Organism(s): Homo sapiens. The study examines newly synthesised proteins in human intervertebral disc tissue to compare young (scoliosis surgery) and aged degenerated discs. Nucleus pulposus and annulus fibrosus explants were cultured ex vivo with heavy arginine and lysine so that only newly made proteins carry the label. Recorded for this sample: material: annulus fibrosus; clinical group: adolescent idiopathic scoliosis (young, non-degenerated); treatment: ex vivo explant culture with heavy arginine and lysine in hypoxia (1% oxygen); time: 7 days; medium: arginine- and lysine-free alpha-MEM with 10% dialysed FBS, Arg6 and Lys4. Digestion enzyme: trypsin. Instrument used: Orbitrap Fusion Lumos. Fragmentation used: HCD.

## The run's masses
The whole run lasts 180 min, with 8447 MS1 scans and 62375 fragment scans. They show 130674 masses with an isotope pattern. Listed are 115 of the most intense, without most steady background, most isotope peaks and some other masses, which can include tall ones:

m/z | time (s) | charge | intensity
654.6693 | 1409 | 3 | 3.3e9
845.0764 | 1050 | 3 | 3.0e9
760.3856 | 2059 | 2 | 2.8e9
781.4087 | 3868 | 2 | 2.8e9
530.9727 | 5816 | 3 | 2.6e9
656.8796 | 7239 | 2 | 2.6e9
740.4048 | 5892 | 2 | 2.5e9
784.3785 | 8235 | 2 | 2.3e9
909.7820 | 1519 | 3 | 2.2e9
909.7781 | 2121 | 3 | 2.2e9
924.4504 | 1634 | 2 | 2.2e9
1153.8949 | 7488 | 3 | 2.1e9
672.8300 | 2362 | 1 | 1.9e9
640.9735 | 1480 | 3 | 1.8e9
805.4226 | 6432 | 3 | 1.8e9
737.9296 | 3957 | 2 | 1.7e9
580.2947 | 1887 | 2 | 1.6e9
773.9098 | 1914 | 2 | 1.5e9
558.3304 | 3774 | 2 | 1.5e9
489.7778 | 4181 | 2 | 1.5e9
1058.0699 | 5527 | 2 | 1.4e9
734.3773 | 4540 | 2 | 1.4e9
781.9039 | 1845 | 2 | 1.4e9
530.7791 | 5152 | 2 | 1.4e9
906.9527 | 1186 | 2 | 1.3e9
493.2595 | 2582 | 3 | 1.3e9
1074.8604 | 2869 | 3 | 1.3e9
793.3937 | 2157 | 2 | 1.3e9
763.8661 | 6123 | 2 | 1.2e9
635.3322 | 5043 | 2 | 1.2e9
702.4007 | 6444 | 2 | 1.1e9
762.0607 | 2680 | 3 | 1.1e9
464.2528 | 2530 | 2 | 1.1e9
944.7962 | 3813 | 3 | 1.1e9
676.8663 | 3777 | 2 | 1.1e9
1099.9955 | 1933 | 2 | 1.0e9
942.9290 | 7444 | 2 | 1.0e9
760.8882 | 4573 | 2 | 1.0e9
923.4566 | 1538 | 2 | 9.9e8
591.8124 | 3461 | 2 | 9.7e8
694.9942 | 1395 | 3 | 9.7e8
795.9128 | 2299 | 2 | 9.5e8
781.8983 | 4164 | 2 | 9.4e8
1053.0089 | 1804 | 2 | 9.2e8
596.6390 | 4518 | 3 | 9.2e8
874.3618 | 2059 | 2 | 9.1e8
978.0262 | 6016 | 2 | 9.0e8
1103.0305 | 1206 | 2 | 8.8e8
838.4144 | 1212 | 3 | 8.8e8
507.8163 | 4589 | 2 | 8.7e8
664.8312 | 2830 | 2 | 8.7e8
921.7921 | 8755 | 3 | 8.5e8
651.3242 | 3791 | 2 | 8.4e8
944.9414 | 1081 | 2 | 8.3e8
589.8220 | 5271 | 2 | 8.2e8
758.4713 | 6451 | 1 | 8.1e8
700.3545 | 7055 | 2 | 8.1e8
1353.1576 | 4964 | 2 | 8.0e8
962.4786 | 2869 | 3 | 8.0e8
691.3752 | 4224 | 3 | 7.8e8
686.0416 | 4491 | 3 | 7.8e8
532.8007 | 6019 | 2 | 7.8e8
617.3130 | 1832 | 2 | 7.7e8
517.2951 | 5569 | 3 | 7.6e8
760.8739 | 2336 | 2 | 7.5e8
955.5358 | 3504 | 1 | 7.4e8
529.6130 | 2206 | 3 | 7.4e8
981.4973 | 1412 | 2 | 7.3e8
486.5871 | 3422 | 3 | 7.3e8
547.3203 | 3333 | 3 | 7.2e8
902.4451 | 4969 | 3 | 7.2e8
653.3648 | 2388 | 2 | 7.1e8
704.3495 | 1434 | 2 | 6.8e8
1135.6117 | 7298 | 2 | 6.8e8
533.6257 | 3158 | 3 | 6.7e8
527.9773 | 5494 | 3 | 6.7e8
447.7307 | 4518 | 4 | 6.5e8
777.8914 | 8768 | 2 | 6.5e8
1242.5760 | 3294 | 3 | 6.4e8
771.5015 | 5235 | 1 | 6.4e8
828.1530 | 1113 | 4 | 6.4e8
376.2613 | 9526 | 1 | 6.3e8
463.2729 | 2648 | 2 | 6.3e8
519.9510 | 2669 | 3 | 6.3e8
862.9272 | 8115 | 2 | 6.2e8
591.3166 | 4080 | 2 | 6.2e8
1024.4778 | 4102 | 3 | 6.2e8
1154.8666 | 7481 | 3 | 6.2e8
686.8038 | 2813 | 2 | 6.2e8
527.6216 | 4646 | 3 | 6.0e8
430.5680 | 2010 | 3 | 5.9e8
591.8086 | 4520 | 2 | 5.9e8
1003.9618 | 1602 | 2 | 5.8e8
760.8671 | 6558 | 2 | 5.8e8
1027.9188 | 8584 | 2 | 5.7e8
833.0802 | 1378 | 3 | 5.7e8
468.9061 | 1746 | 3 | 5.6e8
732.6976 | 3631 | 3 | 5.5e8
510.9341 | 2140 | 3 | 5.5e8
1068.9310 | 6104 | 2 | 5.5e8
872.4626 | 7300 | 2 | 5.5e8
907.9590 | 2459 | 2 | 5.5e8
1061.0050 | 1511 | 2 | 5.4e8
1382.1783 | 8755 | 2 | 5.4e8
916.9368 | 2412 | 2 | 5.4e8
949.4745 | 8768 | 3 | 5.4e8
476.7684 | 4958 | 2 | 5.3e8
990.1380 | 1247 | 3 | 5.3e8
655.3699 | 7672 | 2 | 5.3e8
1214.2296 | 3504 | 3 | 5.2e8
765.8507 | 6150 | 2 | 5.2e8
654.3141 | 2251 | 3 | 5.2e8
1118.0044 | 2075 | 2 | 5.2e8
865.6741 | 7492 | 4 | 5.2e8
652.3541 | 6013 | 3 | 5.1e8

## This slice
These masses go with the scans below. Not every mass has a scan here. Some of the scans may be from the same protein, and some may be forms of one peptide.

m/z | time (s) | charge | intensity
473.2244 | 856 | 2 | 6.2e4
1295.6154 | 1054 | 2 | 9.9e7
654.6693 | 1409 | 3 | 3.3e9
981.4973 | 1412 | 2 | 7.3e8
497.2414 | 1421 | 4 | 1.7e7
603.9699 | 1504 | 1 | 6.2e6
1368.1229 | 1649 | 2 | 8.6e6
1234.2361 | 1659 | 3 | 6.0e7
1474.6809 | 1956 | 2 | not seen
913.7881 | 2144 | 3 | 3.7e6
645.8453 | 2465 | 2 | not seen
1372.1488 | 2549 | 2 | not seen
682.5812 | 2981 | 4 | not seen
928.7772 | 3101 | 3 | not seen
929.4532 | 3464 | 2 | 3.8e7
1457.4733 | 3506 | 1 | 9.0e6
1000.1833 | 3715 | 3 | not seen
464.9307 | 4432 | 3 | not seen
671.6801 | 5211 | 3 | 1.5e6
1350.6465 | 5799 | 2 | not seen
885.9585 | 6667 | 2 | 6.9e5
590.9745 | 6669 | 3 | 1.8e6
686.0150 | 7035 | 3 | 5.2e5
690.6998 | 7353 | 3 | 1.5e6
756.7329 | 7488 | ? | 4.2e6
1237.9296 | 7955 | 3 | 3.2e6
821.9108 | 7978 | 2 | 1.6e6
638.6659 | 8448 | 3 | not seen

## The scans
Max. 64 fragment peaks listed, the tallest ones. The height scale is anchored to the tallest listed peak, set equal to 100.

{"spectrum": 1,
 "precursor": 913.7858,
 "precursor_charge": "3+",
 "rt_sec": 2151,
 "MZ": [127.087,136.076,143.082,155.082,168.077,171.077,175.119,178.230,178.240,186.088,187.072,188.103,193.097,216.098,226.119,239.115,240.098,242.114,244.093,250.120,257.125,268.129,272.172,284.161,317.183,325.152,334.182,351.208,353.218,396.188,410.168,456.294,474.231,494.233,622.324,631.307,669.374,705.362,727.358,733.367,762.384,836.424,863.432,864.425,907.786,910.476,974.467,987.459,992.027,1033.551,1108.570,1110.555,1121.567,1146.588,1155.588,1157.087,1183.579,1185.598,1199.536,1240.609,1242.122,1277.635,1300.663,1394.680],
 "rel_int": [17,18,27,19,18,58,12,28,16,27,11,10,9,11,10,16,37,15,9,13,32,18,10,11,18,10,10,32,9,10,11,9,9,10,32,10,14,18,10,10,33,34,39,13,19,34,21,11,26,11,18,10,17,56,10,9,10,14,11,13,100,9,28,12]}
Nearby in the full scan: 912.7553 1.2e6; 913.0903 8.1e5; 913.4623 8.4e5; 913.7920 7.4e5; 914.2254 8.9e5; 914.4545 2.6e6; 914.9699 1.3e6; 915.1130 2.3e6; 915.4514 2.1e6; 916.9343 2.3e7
Rank 1: QGPSGASGER[Label:13C(6)]GPPGPMGPP[Oxidation]GLAGPPGESGR[Label:13C(6)]
Estimated confidence: 0.25
Alternative assignments: QGPSGASGER[Label:13C(6)]GPP[Oxidation]GPMGPPGLAGPPGESGR[Label:13C(6)] 0.25
Peak identities under the best match:
mz,ion
705.36,y(7)
762.38,y(8)
1121.57,y(24)++
1157.09,y(25)++
1185.60,y(26)++
1277.64,y(28)++
186.09,b(2)
494.23,y(5)-NH3
168.08,b(2)-H2O
410.17,b(5)-NH3
907.79,precursor-H2O+++

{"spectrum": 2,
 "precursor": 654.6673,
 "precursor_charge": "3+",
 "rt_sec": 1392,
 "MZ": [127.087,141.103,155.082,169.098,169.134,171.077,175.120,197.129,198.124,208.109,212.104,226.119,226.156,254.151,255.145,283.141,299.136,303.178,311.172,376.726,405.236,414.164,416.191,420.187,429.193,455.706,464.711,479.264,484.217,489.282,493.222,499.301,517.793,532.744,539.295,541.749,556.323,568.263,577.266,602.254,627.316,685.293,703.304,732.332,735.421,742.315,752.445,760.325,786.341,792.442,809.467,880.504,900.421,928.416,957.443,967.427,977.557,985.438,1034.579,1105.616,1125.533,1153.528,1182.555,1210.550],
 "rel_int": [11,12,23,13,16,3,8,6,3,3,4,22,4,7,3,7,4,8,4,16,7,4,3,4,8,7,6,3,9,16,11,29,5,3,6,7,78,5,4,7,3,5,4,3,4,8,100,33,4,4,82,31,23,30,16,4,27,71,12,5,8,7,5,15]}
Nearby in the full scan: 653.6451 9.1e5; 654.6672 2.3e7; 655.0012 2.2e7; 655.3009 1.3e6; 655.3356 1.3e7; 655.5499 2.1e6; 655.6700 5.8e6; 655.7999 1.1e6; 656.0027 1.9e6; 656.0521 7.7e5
Rank 1: SGDRGETGPAGPAGPVGPVGAR
Estimated confidence: 0.99
Peak identities:
mz,ion
175.12,y(1)
303.18,y(3)
499.30,y(5)
556.32,y(6)
752.45,y(8)
376.73,y(8)++
809.47,y(9)
405.24,y(9)++
880.50,y(10)
977.56,y(11)
489.28,y(11)++
1034.58,y(12)
517.79,y(12)++
1105.62,y(13)
416.19,b(4)
602.25,b(6)
703.30,b(7)
760.33,b(8)
429.19,b(9)++
928.42,b(10)
464.71,b(10)++
985.44,b(11)
493.22,b(11)++
541.75,b(12)++
1153.53,b(13)
577.27,b(13)++
1210.55,b(14)
539.30,y(6)-NH3
735.42,y(8)-NH3
792.44,y(9)-NH3
685.29,b(7)-H2O
742.32,b(8)-H2O
420.19,b(9)-H2O++
455.71,b(10)-H2O++
967.43,b(11)-H2O
484.22,b(11)-H2O++
532.74,b(12)-H2O++
568.26,b(13)-H2O++
732.33,a(8)
900.42,a(10)
957.44,a(11)
1125.53,a(13)
1182.56,a(14)
127.09,GP-CO internal
141.10,PA-CO internal
155.08,GP internal
169.10,PA internal
169.13,PV-CO internal
197.13,PV internal
226.12,GPA internal
254.15,GPV internal
283.14,GPAG internal
311.17,GPVG internal
479.26,PAGPVG internal

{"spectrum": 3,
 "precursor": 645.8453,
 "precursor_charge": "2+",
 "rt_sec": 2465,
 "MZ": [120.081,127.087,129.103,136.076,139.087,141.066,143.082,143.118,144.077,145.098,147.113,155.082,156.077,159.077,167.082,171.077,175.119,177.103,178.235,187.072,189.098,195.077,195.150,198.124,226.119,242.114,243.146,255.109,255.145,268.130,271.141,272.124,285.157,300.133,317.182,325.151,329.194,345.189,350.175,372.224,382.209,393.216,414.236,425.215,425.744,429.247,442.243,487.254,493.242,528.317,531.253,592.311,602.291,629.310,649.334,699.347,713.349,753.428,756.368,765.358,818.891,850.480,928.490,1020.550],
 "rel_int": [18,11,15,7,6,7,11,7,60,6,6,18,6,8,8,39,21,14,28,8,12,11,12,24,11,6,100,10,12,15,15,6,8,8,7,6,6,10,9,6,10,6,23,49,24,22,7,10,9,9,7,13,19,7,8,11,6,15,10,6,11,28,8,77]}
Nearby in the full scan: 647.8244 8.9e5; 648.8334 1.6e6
Rank 1: not identified

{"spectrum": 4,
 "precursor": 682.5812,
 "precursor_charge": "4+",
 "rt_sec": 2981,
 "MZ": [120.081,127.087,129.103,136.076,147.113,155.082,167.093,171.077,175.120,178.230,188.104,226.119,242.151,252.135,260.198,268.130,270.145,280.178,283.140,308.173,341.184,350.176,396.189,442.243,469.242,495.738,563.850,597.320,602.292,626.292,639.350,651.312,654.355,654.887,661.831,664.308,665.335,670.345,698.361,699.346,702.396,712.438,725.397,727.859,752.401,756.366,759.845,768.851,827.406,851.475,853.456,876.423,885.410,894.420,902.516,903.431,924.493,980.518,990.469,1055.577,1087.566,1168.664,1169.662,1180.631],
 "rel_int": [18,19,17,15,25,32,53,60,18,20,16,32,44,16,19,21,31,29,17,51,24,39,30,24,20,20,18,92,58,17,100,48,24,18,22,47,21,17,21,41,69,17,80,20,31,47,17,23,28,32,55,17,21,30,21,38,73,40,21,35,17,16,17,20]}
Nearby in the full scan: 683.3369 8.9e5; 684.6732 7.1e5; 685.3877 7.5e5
Rank 1: QGPSGASGERGPPGPM[Oxidation]GPPGLAGPPGESGR
Estimated confidence: 0.70
Alternative assignments: QGPSGASGERGPP[Oxidation]GPMGPPGLAGPPGESGR 0.15
Peak identities under the best match:
mz,ion
175.12,y(1)
602.29,y(6)
699.35,y(7)
350.18,y(7)++
756.37,y(8)
827.41,y(9)
283.14,b(3)
768.85,b(17)++
894.42,b(20)++
759.85,b(17)-H2O++
885.41,b(20)-H2O++

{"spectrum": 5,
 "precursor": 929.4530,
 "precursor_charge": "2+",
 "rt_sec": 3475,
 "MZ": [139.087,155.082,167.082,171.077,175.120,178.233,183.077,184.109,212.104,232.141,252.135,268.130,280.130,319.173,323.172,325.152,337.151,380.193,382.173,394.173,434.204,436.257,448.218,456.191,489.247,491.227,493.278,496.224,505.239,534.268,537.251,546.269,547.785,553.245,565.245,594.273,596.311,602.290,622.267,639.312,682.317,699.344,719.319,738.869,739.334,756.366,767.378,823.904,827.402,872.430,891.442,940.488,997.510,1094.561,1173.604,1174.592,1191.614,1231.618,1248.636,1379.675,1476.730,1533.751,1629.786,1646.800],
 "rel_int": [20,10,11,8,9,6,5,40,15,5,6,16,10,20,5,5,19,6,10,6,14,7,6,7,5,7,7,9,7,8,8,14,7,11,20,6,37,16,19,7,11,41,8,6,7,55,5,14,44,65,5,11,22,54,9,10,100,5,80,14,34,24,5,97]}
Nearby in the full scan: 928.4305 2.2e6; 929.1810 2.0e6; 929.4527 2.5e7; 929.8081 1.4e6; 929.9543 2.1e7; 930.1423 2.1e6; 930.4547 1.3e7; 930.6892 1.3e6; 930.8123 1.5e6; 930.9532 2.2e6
Rank 1: [Carbamidomethyl]-GPP[Oxidation]GPMGPPGLAGPPGESGR
Estimated confidence: 0.90
Peak identities:
mz,ion
175.12,y(1)
232.14,y(2)
319.17,y(3)
448.22,y(4)
505.24,y(5)
602.29,y(6)
699.34,y(7)
756.37,y(8)
827.40,y(9)
940.49,y(10)
997.51,y(11)
1094.56,y(12)
547.79,y(12)++
1191.61,y(13)
596.31,y(13)++
1248.64,y(14)
1379.68,y(15)
1476.73,y(16)
738.87,y(16)++
1533.75,y(17)
767.38,y(17)++
1646.80,y(18)
823.90,y(18)++
872.43,y(19)++
212.10,b(2)
325.15,b(3)
382.17,b(4)
682.32,y(7)-NH3
739.33,y(8)-NH3
1173.60,y(13)-H2O
1174.59,y(13)-NH3
1231.62,y(14)-NH3
1629.79,y(18)-NH3
184.11,a(2)
155.08,GP internal
171.08,P[Oxidation]G internal
252.14,GPP internal
268.13,PP[Oxidation]G internal
323.17,AGPP internal
436.26,PPGLA internal
456.19,P[Oxidation]GPMG internal
493.28,PPGLAG internal
496.22,PP[Oxidation]GPM internal
537.25,PMGPPG internal
553.25,PP[Oxidation]GPMG internal

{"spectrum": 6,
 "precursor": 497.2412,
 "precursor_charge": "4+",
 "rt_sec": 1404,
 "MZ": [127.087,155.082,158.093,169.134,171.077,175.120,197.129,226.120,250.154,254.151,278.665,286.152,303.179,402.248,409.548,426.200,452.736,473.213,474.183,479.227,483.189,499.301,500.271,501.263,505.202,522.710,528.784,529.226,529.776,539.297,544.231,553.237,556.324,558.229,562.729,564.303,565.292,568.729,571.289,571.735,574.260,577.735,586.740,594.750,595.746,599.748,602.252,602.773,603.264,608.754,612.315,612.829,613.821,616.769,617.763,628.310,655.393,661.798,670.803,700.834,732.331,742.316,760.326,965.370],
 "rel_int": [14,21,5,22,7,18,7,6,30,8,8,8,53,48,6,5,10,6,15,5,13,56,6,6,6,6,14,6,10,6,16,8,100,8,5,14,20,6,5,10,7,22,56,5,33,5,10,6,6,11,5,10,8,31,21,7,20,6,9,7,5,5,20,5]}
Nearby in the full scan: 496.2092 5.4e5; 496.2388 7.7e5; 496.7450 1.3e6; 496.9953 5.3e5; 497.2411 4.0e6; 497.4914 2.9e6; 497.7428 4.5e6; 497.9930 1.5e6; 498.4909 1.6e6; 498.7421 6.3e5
Rank 1: no reliable match

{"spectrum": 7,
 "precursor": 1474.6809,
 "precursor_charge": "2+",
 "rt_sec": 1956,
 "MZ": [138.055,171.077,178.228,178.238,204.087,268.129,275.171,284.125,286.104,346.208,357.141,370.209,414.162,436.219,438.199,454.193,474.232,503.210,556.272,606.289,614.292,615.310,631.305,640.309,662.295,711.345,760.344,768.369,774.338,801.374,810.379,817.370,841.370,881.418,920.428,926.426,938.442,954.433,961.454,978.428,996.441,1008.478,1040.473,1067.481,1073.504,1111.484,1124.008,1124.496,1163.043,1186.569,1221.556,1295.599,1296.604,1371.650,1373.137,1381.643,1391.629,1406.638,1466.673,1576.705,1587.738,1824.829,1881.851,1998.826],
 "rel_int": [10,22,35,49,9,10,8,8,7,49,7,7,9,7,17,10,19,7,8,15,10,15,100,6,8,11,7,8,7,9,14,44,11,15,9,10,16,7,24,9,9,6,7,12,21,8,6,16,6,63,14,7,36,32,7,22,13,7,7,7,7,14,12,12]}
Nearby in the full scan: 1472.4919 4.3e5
Rank 1: GEP[Oxidation]GPP[Oxidation]GPAGFAGPP[Oxidation]GADGQP[Oxidation]GAKGEP[Oxidation]GDAGAK
Estimated confidence: 0.40
Peak identities:
mz,ion
275.17,y(3)
346.21,y(4)
631.31,y(7)
760.34,y(8)
817.37,y(9)
1186.57,y(13)
1371.65,y(15)
1824.83,y(20)
1881.85,y(21)
1163.04,y(26)++
1296.60,y(29)++
1381.64,y(31)++
357.14,b(4)
454.19,b(5)
996.44,b(11)
1067.48,b(12)
1124.50,b(13)
1221.56,b(14)
1391.63,b(16)
774.34,b(9)-H2O
978.43,b(11)-H2O
171.08,P[Oxidation]G internal
268.13,P[Oxidation]GP internal
286.10,P[Oxidation]GD internal
370.21,P[Oxidation]GAK internal
414.16,DGQP[Oxidation] internal
436.22,PP[Oxidation]GPA internal
438.20,P[Oxidation]GPP[Oxidation]G internal
556.27,P[Oxidation]GAKGE internal

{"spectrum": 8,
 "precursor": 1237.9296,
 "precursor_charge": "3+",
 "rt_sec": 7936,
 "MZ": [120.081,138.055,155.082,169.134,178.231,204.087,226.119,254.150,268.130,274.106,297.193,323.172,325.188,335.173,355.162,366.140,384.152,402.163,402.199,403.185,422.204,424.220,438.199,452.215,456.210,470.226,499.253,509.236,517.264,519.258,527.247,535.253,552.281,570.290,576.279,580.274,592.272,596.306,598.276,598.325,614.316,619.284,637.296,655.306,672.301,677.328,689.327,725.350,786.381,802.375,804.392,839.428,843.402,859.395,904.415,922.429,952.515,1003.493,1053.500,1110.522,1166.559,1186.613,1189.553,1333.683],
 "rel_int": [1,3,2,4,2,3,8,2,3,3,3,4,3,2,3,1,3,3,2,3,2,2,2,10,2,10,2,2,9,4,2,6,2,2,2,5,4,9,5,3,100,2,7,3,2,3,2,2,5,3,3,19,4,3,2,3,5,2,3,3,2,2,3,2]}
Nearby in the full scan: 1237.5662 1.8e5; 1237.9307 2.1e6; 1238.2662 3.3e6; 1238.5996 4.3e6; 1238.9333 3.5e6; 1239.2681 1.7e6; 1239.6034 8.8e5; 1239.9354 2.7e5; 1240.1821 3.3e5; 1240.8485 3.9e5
Rank 1: TGDAGPVGPP[Oxidation]GPP[Oxidation]GPPGPP[Oxidation]GPPSAGFDFSFLPQPP[Oxidation]QEK
Estimated confidence: 0.15
Alternative assignments: TGDAGPVGPP[Oxidation]GPP[Oxidation]GPP[Oxidation]GPPGPPSAGFDFSFLPQPP[Oxidation]QEK 0.15
Peak identities under the best match:
mz,ion
517.26,y(4)
614.32,y(5)
839.43,y(7)
952.52,y(8)
1186.61,y(10)
1333.68,y(11)
274.11,b(3)
402.16,b(5)
655.31,b(8)
922.43,b(11)
1189.55,b(14)
499.25,y(4)-H2O
596.31,y(5)-H2O
725.35,y(6)-NH3
384.15,b(5)-H2O
580.27,b(7)-H2O
637.30,b(8)-H2O
904.42,b(11)-H2O
155.08,GP internal
226.12,PQ internal
254.15,GPV internal
268.13,GPP[Oxidation] internal
323.17,PQP internal
325.19,AGPV internal
422.20,P[Oxidation]GPPG internal
438.20,P[Oxidation]GPP[Oxidation]G internal
452.22,P[Oxidation]GPPS internal
519.26,PP[Oxidation]GPPG internal
535.25,PP[Oxidation]GPP[Oxidation]G internal
120.08,imm(F)

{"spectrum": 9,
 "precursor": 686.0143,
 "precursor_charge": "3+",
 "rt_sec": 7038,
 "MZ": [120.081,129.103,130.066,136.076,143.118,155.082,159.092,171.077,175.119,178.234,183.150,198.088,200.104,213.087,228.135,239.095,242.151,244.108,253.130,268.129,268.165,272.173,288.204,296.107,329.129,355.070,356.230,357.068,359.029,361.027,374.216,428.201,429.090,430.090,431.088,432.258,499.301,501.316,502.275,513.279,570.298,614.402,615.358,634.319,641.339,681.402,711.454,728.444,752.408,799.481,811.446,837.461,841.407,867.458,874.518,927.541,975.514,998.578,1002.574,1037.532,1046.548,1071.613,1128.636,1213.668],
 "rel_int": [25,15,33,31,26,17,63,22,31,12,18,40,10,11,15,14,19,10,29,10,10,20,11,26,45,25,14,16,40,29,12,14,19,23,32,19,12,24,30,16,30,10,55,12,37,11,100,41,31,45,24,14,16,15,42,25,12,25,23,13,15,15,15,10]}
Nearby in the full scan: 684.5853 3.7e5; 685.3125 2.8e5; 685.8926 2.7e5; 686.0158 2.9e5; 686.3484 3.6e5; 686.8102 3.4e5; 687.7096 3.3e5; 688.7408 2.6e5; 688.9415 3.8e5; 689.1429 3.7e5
Rank 1: [Carbamyl]-GPMVSAQESQAQAILQQAR
Estimated confidence: 0.90
Peak identities:
mz,ion
175.12,y(1)
374.22,y(3)
502.28,y(4)
615.36,y(5)
728.44,y(6)
799.48,y(7)
927.54,y(8)
998.58,y(9)
1213.67,y(11)
198.09,b(2)
329.13,b(3)
428.20,b(4)

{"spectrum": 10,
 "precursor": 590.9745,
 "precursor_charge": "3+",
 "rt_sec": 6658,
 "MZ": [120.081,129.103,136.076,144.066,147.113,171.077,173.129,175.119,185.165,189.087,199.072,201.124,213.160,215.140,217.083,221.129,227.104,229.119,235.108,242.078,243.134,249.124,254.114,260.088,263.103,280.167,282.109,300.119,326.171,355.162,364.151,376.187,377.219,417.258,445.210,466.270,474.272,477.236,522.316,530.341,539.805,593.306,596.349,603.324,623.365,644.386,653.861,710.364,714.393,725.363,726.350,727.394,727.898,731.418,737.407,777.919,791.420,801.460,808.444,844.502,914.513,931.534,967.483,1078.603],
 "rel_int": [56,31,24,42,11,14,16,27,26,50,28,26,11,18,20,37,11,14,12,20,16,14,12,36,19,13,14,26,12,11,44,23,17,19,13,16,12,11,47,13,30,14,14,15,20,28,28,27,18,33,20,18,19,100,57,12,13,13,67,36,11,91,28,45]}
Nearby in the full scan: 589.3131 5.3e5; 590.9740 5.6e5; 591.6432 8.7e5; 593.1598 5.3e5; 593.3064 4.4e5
Rank 1: DTTFDLFSISNINRK
Estimated confidence: 0.99
Peak identities:
mz,ion
147.11,y(1)
417.26,y(3)
530.34,y(4)
644.39,y(5)
731.42,y(6)
844.50,y(7)
931.53,y(8)
466.27,y(8)++
1078.60,y(9)
539.81,y(9)++
596.35,y(10)++
653.86,y(11)++
727.39,y(12)++
777.92,y(13)++
217.08,b(2)
129.10,y(1)-H2O
714.39,y(6)-NH3
914.51,y(8)-NH3
199.07,b(2)-H2O
300.12,b(3)-H2O
189.09,a(2)
173.13,SI-CO internal
201.12,SI internal
221.13,TF-CO internal
229.12,DL internal
235.11,FS internal
249.12,TF internal
263.10,FD internal
364.15,TFD internal
376.19,FDL internal
477.24,TFDL internal
120.08,imm(F)
727.90,y(12)++ 13C

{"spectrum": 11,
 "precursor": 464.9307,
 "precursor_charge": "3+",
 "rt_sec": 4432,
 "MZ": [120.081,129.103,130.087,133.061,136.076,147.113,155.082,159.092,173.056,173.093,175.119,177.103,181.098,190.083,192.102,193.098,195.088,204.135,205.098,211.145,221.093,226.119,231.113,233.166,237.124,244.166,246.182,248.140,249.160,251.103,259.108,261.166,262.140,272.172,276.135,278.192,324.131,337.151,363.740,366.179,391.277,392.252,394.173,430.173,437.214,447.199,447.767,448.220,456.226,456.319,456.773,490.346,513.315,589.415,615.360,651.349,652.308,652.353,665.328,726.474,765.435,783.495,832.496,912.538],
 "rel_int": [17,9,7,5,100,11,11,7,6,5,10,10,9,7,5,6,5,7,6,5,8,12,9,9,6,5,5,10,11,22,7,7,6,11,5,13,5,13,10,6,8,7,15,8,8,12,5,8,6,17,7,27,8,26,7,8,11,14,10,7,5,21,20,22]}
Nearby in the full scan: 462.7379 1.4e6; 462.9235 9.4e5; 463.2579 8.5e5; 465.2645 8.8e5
Rank 1: YGFIEGHVVIPR[Label:13C(6)]
Estimated confidence: 0.99
Peak identities:
mz,ion
278.19,y(2)
391.28,y(3)
490.35,y(4)
589.42,y(5)
726.47,y(6)
363.74,y(6)++
783.50,y(7)
392.25,y(7)++
912.54,y(8)
456.77,y(8)++
513.32,y(9)++
615.36,y(11)++
221.09,b(2)
261.17,y(2)-NH3
447.77,y(8)-H2O++
193.10,a(2)
177.10,GF-CO internal
195.09,GH internal
205.10,GF internal
211.15,IP internal
324.13,EGH internal
437.21,IEGH internal
120.08,imm(F)
136.08,imm(Y)

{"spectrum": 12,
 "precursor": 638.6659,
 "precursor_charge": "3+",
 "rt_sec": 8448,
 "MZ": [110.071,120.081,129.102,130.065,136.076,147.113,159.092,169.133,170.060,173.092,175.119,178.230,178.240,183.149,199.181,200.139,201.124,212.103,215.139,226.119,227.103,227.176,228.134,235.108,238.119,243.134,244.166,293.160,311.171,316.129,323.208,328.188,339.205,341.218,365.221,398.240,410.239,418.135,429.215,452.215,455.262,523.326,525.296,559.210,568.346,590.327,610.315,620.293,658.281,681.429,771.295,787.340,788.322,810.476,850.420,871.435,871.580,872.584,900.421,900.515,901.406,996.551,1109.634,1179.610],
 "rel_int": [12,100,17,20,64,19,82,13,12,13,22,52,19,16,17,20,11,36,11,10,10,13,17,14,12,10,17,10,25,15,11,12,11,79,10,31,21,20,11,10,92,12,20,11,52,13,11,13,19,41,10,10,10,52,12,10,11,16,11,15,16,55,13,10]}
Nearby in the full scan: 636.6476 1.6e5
Rank 1: VSNDNQFLWELIGGPPK
Estimated confidence: 0.99
Peak identities:
mz,ion
147.11,y(1)
244.17,y(2)
341.22,y(3)
398.24,y(4)
455.26,y(5)
228.13,y(5)++
568.35,y(6)
681.43,y(7)
810.48,y(8)
996.55,y(9)
1109.63,y(10)
658.28,b(6)
129.10,y(1)-H2O
323.21,y(3)-H2O
787.34,b(7)-H2O
788.32,b(7)-NH3
900.42,b(8)-H2O
901.41,b(8)-NH3
199.18,LI-CO internal
212.10,GGP internal
215.14,EL-CO internal
227.18,LI internal
243.13,EL internal
316.13,WE internal
429.22,LWE internal
120.08,imm(F)
159.09,imm(W)

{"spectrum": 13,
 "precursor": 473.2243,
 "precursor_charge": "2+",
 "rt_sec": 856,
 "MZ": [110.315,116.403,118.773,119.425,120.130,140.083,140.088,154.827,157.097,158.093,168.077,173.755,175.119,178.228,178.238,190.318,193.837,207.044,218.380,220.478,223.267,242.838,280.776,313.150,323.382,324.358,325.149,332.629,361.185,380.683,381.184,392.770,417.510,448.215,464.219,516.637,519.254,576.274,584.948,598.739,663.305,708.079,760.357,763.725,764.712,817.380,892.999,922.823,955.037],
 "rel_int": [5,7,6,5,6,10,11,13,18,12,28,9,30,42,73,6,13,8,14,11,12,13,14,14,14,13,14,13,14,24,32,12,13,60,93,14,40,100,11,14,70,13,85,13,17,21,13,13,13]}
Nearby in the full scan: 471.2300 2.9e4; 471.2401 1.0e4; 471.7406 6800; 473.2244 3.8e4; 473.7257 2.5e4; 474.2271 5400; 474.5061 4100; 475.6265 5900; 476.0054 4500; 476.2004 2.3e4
Rank 1: QGPSGASGER
Estimated confidence: 0.99
Peak identities:
mz,ion
175.12,y(1)
361.19,y(3)
448.22,y(4)
519.25,y(5)
576.27,y(6)
663.31,y(7)
760.36,y(8)
380.68,y(8)++
817.38,y(9)
168.08,b(2)-H2O
158.09,a(2)
464.22,precursor-H2O++
313.15,PSGA internal

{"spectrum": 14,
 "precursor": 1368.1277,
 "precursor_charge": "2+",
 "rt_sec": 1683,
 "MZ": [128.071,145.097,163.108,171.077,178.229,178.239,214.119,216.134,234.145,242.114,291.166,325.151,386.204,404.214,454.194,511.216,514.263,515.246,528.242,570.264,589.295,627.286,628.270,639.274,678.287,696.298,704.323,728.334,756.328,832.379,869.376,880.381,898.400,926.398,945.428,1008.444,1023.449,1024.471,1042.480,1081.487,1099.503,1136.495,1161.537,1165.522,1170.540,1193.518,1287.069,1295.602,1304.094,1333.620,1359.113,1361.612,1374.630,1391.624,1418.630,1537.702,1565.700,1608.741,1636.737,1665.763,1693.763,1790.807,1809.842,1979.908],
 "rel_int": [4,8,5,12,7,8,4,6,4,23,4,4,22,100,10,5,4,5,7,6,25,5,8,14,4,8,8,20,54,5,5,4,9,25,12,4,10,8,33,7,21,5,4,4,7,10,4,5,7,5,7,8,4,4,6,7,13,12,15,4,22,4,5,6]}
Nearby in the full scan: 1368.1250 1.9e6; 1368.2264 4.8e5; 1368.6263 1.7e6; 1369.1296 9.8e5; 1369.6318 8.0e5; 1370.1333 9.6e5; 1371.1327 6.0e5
Rank 1: unknown

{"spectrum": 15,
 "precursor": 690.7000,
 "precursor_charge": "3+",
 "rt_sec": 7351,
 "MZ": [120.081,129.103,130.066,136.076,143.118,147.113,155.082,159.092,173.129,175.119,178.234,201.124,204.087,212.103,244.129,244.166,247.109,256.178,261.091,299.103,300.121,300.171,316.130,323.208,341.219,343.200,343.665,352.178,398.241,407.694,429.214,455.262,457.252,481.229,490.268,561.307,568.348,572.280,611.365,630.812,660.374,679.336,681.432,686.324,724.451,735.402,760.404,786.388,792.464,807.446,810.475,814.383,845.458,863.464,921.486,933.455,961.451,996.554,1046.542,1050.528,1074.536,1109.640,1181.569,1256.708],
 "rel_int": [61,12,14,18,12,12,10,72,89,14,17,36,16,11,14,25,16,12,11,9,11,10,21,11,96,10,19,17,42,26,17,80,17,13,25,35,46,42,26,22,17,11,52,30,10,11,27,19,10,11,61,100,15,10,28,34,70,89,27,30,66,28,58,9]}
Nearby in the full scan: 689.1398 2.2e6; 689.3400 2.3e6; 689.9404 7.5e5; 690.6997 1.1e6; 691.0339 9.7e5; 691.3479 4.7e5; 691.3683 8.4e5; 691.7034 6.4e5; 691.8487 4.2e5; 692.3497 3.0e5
Compared with scan 12, this peptide measures about 156.10 Da heavier. Shared peaks include that scan's y(3), y(4), y(5), y(6), y(7), y(8), y(9) and y(10). Shifted by that mass: that scan's b(6) to 814.38 (b(7) here).
Rank 1: RVSNDNQFLWELIGGPPK
Estimated confidence: 0.99
Peak identities:
mz,ion
147.11,y(1)
244.17,y(2)
341.22,y(3)
398.24,y(4)
455.26,y(5)
568.35,y(6)
681.43,y(7)
810.48,y(8)
996.55,y(9)
1109.64,y(10)
1256.71,y(11)
256.18,b(2)
457.25,b(4)
572.28,b(5)
686.32,b(6)
343.67,b(6)++
814.38,b(7)
407.69,b(7)++
961.45,b(8)
481.23,b(8)++
1074.54,b(9)
630.81,b(10)++
129.10,y(1)-H2O
323.21,y(3)-H2O
792.46,y(8)-H2O
490.27,y(9)-NH3++
120.08,b(2)-NH3++
786.39,a(7)
933.46,a(8)
1046.54,a(9)
155.08,GP internal
212.10,GGP internal
300.17,LW internal
316.13,WE internal
429.21,LWE internal
159.09,imm(W)

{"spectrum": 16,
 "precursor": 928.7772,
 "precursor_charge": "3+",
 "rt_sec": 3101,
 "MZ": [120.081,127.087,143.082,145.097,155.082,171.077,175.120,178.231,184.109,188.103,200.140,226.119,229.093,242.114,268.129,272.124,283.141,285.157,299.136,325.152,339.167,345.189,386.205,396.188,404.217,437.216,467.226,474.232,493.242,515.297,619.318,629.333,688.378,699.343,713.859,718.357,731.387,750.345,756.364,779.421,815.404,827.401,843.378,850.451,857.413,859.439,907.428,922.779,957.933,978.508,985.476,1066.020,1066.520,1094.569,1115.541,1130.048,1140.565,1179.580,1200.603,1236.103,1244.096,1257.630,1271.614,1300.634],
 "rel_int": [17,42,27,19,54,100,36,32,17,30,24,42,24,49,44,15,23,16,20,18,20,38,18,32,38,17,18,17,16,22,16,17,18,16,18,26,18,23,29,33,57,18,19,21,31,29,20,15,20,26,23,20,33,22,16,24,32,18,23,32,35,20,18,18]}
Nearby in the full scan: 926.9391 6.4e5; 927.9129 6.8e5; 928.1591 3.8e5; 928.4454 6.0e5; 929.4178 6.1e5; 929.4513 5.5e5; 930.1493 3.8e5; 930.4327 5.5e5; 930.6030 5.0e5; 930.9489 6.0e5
Rank 1: [Carbamidomethyl]-QGPSGASGERGPP[Oxidation]GPMGPPGLAGPPGESGR
Estimated confidence: 0.25
Peak identities:
mz,ion
175.12,y(1)
699.34,y(7)
756.36,y(8)
827.40,y(9)
1094.57,y(12)
1115.54,y(24)++
1179.58,y(26)++
1271.61,y(28)++
1140.57,b(25)++
815.40,y(18)-NH3++
922.78,precursor-H2O+++

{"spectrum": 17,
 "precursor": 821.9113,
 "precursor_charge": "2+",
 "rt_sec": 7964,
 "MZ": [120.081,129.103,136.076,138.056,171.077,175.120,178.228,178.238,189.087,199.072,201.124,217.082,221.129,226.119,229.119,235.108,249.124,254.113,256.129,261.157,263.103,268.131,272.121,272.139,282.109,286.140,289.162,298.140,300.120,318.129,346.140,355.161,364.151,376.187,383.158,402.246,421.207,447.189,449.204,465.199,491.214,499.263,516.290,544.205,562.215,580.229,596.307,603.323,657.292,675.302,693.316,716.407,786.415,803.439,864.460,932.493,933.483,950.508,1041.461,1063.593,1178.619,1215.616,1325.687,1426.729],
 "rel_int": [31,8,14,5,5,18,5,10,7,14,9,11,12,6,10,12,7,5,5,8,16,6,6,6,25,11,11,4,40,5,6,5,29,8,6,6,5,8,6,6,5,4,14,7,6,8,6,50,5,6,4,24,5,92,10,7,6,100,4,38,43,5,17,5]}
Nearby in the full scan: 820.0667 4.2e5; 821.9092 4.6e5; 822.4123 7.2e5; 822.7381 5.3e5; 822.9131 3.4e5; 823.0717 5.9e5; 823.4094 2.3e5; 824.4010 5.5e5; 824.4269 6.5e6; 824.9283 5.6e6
Compared with scan 10, the neutral mass is about 128.09 Da lighter. Recurring here: scan 10's b(2). Shifted by that mass: that scan's y(3) to 289.16 (y(2) here), y(4) to 402.25 (y(3) here), y(5) to 516.29 (y(4) here), y(6) to 603.32 (y(5) here), y(7) to 716.41 (y(6) here).
Rank 1: DTTFDLFSISNINR
Estimated confidence: 0.99
Peak identities:
mz,ion
175.12,y(1)
289.16,y(2)
402.25,y(3)
516.29,y(4)
603.32,y(5)
716.41,y(6)
803.44,y(7)
950.51,y(8)
1063.59,y(9)
1178.62,y(10)
1325.69,y(11)
1426.73,y(12)
217.08,b(2)
318.13,b(3)
465.20,b(4)
580.23,b(5)
693.32,b(6)
272.14,y(2)-NH3
499.26,y(4)-NH3
786.42,y(7)-NH3
932.49,y(8)-H2O
933.48,y(8)-NH3
199.07,b(2)-H2O
300.12,b(3)-H2O
447.19,b(4)-H2O
562.22,b(5)-H2O
675.30,b(6)-H2O
189.09,a(2)
201.12,SI internal
221.13,TF-CO internal
229.12,DL internal
235.11,FS internal
249.12,TF internal
263.10,FD internal
346.14,TFD-H2O internal
364.15,TFD internal
376.19,FDL internal
120.08,imm(F)

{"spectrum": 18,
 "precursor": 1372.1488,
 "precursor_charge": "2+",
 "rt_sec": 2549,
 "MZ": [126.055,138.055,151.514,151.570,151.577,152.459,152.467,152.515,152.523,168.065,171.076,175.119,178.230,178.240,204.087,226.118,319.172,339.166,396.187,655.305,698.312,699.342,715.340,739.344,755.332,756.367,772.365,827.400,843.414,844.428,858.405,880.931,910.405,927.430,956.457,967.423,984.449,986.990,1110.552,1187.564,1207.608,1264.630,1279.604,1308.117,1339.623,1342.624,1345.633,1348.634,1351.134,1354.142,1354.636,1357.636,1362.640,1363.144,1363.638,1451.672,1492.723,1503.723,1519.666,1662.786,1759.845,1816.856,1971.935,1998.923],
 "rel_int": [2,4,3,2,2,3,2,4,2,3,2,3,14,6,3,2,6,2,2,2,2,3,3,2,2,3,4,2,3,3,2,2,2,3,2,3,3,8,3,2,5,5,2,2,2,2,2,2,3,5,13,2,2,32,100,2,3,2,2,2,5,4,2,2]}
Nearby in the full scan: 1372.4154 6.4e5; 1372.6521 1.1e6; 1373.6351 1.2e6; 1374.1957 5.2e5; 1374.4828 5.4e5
Rank 1: QGPSGASGERGPP[Oxidation]GPMGPPGLAGPP[Oxidation]GESGR
Estimated confidence: 0.45
Alternative assignments: QGPSGASGERGPP[Oxidation]GPMGPP[Oxidation]GLAGPPGESGR 0.25
Peak identities under the best match:
mz,ion
175.12,y(1)
319.17,y(3)
715.34,y(7)
772.37,y(8)
1110.55,y(12)
1207.61,y(13)
1264.63,y(14)
1492.72,y(16)
1662.79,y(18)
1759.85,y(19)
1816.86,y(20)
986.99,y(21)++
1187.56,y(26)++
1279.60,y(28)++
1308.12,y(29)++
927.43,b(10)
984.45,b(11)
1348.63,b(15)
1971.94,b(22)
698.31,y(7)-NH3
755.33,y(8)-NH3
910.41,b(10)-NH3
967.42,b(11)-NH3
1519.67,b(17)-NH3
956.46,a(11)
1363.14,precursor-H2O++
1363.64,precursor-NH3++
171.08,P[Oxidation]G internal
226.12,AGP internal
339.17,AGPP[Oxidation] internal

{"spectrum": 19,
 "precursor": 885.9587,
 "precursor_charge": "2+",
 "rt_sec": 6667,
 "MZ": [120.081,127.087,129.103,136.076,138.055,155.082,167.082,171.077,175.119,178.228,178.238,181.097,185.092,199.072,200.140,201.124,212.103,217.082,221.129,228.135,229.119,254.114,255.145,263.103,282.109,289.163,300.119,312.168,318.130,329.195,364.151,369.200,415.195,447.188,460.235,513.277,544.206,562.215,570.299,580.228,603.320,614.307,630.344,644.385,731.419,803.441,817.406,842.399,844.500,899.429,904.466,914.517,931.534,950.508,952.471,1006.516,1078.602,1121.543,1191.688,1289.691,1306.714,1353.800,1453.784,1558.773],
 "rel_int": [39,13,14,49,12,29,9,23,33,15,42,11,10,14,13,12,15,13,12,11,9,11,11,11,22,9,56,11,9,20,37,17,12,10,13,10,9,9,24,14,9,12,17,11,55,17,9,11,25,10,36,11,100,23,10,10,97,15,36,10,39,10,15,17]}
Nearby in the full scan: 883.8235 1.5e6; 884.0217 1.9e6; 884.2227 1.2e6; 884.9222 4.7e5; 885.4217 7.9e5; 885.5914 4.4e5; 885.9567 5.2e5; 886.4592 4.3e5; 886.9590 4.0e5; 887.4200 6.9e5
The same neutral mass as scan 10, in a different charge state and at about the same time. The peaks in common include scan 10's b(2), y(5), y(6), y(7), y(8) and y(9).
Rank 1: DTTFDLFSISNINRK
Estimated confidence: 0.99
Peak identities:
mz,ion
644.39,y(5)
731.42,y(6)
844.50,y(7)
931.53,y(8)
1078.60,y(9)
1191.69,y(10)
1306.71,y(11)
1453.78,y(12)
217.08,b(2)
318.13,b(3)
580.23,b(5)
129.10,y(1)-H2O
1289.69,y(11)-NH3
199.07,b(2)-H2O
300.12,b(3)-H2O
447.19,b(4)-H2O
562.22,b(5)-H2O
200.14,NI-CO internal
201.12,SI internal
228.14,NI internal
229.12,DL internal
263.10,FD internal
364.15,TFD internal
120.08,imm(F)

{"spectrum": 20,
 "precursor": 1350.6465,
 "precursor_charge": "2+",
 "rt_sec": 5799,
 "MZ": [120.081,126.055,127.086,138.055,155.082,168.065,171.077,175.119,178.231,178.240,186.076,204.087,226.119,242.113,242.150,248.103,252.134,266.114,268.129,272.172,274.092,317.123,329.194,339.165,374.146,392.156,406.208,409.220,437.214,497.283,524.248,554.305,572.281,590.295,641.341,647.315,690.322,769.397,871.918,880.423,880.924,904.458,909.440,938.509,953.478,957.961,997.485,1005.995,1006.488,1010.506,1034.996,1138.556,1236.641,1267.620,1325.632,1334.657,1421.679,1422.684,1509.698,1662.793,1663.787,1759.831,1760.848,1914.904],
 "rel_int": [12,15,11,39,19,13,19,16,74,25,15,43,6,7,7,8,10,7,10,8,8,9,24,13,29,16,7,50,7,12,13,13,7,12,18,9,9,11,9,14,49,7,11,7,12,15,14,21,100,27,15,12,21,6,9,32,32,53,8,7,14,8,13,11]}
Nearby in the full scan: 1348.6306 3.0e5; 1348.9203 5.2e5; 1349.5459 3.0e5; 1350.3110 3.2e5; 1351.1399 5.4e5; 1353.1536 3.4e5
Rank 1: [Carbamyl]-GFSGLQGPPGPPGSPGEQGPSGASGPAGPR
Estimated confidence: 0.80
Peak identities:
mz,ion
175.12,y(1)
272.17,y(2)
329.19,y(3)
497.28,y(5)
554.31,y(6)
641.34,y(7)
769.40,y(9)
953.48,y(11)
1010.51,y(12)
1138.56,y(13)
1421.68,y(16)
1662.79,y(19)
1759.83,y(20)
880.42,y(20)++
1006.00,y(23)++
248.10,b(2)
392.16,b(4)
690.32,b(7)
871.92,y(20)-NH3++
997.49,y(23)-NH3++
317.12,b(3)-H2O
374.15,b(4)-H2O
226.12,GPA internal
242.11,PGS internal
252.13,GPP internal
339.17,PPGS internal
406.21,PGPPG internal
120.08,imm(F)
1422.68,y(16) 13C
1760.85,y(20) 13C

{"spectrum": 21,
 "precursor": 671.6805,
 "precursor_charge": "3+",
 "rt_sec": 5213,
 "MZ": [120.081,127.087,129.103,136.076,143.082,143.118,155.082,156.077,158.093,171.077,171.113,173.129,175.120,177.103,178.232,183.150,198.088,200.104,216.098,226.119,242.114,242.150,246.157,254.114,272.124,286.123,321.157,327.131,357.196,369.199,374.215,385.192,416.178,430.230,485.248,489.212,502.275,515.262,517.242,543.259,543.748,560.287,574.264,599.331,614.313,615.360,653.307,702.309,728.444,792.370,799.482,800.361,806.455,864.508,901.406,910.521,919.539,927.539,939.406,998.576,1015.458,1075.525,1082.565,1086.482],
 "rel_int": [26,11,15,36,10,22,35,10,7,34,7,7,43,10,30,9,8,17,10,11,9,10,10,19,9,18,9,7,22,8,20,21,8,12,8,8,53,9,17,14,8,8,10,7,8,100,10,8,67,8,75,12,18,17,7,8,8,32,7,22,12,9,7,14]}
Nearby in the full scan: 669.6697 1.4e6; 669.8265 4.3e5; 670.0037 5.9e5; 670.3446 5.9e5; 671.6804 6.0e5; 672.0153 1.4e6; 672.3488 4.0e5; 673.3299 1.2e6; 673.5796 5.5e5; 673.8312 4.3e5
Against scan 9, the neutral mass is about 43.00 Da lighter. The peaks in common include that scan's y(1), y(3), y(4), y(5), y(6), y(7), y(8) and y(9). Shifted by that mass: that scan's b(2) to 155.08, b(3) to 286.12, b(4) to 385.19.
Rank 1: GPMVSAQESQAQAILQQAR
Estimated confidence: 0.99
Peak identities:
mz,ion
175.12,y(1)
246.16,y(2)
374.22,y(3)
502.28,y(4)
615.36,y(5)
728.44,y(6)
799.48,y(7)
927.54,y(8)
998.58,y(9)
155.08,b(2)
286.12,b(3)
385.19,b(4)
543.26,b(6)
800.36,b(8)
1015.46,b(10)
1086.48,b(11)
158.09,y(1)-NH3
485.25,y(4)-NH3
910.52,y(8)-NH3
653.31,b(7)-H2O
127.09,a(2)
357.20,a(4)
515.26,a(6)
198.09,SQ-H2O internal
200.10,AQ internal
216.10,SQ internal
242.15,LQ internal
416.18,SAQE internal

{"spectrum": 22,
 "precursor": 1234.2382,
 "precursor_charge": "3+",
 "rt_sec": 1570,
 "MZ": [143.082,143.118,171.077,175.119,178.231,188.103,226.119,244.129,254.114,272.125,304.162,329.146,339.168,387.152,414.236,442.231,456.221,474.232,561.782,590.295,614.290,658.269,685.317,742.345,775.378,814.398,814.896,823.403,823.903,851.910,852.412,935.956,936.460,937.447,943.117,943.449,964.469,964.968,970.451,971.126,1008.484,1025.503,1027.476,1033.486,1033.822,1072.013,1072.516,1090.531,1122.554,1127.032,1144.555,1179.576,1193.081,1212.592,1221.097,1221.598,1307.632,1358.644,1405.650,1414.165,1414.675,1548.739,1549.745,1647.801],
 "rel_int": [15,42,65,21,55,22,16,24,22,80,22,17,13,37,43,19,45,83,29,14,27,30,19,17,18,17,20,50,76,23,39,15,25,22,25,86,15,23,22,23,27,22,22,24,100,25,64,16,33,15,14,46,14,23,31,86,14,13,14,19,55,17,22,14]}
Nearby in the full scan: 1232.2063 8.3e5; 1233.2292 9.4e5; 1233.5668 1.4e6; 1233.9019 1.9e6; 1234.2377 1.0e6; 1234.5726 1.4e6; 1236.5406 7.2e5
Rank 1: HDSVDSGVSK[Label:2H(4)]GAYAGITGNPSGWHSSSR[Label:13C(6)]GHDGMSQR[Label:13C(6)]
Estimated confidence: 0.50
Alternative assignments: GEDLQSSDPATESTQNNQWTEVM[Oxidation]FMATRELLR 0.05
Peak identities under the best match:
mz,ion
1144.56,b(12)
1307.63,b(13)
1548.74,b(16)
1193.08,b(24)++
1549.75,b(16) 13C

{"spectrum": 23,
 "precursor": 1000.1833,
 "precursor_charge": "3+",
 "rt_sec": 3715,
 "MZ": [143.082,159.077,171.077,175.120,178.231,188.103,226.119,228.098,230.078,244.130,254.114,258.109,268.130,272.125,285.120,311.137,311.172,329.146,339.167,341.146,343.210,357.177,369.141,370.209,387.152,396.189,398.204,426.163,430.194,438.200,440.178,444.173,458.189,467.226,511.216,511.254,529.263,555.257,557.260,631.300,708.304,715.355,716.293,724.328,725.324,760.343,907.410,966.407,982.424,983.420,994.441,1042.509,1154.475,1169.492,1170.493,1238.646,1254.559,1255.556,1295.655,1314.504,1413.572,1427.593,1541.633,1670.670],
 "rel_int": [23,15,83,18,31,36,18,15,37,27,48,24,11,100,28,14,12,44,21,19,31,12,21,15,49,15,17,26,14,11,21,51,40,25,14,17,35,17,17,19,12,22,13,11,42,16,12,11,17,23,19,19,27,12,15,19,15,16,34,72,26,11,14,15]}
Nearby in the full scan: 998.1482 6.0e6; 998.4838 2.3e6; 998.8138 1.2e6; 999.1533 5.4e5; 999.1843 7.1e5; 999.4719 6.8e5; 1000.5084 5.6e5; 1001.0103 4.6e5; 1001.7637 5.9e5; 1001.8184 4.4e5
Rank 1: GEPGPTGLPGPPGER[Label:13C(6)]GGPGSR[Label:13C(6)]GFPGADGVAGPK[Label:2H(4)]
Estimated confidence: 0.30
Peak identities:
mz,ion
341.15,b(4)
438.20,b(5)
159.08,a(2)

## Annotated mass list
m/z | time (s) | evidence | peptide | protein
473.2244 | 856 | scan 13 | QGPSGASGER | COL1A1
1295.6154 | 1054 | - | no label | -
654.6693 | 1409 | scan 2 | SGDRGETGPAGPAGPVGPVGAR | COL1A1
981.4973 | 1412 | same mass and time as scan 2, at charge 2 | SGDRGETGPAGPAGPVGPVGAR | COL1A1
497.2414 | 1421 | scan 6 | no label | -
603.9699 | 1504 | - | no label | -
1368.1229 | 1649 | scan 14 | no label | -
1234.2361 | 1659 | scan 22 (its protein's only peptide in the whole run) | HDSVDSGVSK[Label:2H(4)]GAYAGITGNPSGWHSSSR[Label:13C(6)]GHDGMSQR[Label:13C(6)] (only a guess) | GPBP1L1, if the peptide is right (rests on one peptide)
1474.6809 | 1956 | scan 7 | GEP[Oxidation]GPP[Oxidation]GPAGFAGPP[Oxidation]GADGQP[Oxidation]GAKGEP[Oxidation]GDAGAK (only a guess) | COL1A1, if the peptide is right
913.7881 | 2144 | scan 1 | QGPSGASGER[Label:13C(6)]GPPGPMGPP[Oxidation]GLAGPPGESGR[Label:13C(6)] (only a guess) | COL1A1, if the peptide is right
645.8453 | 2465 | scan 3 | no label | -
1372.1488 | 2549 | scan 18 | QGPSGASGERGPP[Oxidation]GPMGPPGLAGPP[Oxidation]GESGR (only a guess) | COL1A1, if the peptide is right
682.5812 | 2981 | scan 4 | QGPSGASGERGPPGPM[Oxidation]GPPGLAGPPGESGR (site uncertain) | COL1A1
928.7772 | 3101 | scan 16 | [Carbamidomethyl]-QGPSGASGERGPP[Oxidation]GPMGPPGLAGPPGESGR (only a guess) | COL1A1, if the peptide is right
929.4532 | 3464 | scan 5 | [Carbamidomethyl]-GPP[Oxidation]GPMGPPGLAGPPGESGR | COL1A1
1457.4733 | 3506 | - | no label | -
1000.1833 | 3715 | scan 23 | GEPGPTGLPGPPGER[Label:13C(6)]GGPGSR[Label:13C(6)]GFPGADGVAGPK[Label:2H(4)] (only a guess) | COL1A1, if the peptide is right
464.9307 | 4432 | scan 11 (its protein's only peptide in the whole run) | YGFIEGHVVIPR[Label:13C(6)] | CD44 (rests on one peptide)
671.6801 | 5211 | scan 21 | GPMVSAQESQAQAILQQAR | COL5A1
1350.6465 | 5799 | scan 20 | [Carbamyl]-GFSGLQGPPGPPGSPGEQGPSGASGPAGPR (uncertain) | COL1A1, if the peptide is right
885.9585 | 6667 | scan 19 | DTTFDLFSISNINRK | THBS2
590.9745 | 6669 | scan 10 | DTTFDLFSISNINRK | THBS2
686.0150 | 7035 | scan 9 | [Carbamyl]-GPMVSAQESQAQAILQQAR | COL5A1
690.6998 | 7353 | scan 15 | RVSNDNQFLWELIGGPPK | THBS2
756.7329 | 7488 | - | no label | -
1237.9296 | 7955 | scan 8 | TGDAGPVGPP[Oxidation]GPP[Oxidation]GPPGPP[Oxidation]GPPSAGFDFSFLPQPP[Oxidation]QEK (only a guess) | COL1A1, if the peptide is right
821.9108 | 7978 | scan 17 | DTTFDLFSISNINR | THBS2
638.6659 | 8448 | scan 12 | VSNDNQFLWELIGGPPK | THBS2

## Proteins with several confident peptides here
- Scans 2, 4, 5 and 13: 4 peptides of Collagen alpha-1(I) chain (COL1A1, P02452). These scans cover residues 985-1014 and 1063-1084 of its 1464 residues. Scans 1, 7, 8, 16, 18, 20 and 23 may belong here too.
- Scans 10, 12, 15, 17 and 19: 4 peptides of Thrombospondin-2 (THBS2, P35442). These scans cover residues 24-38 and 296-313 of its 1172 residues.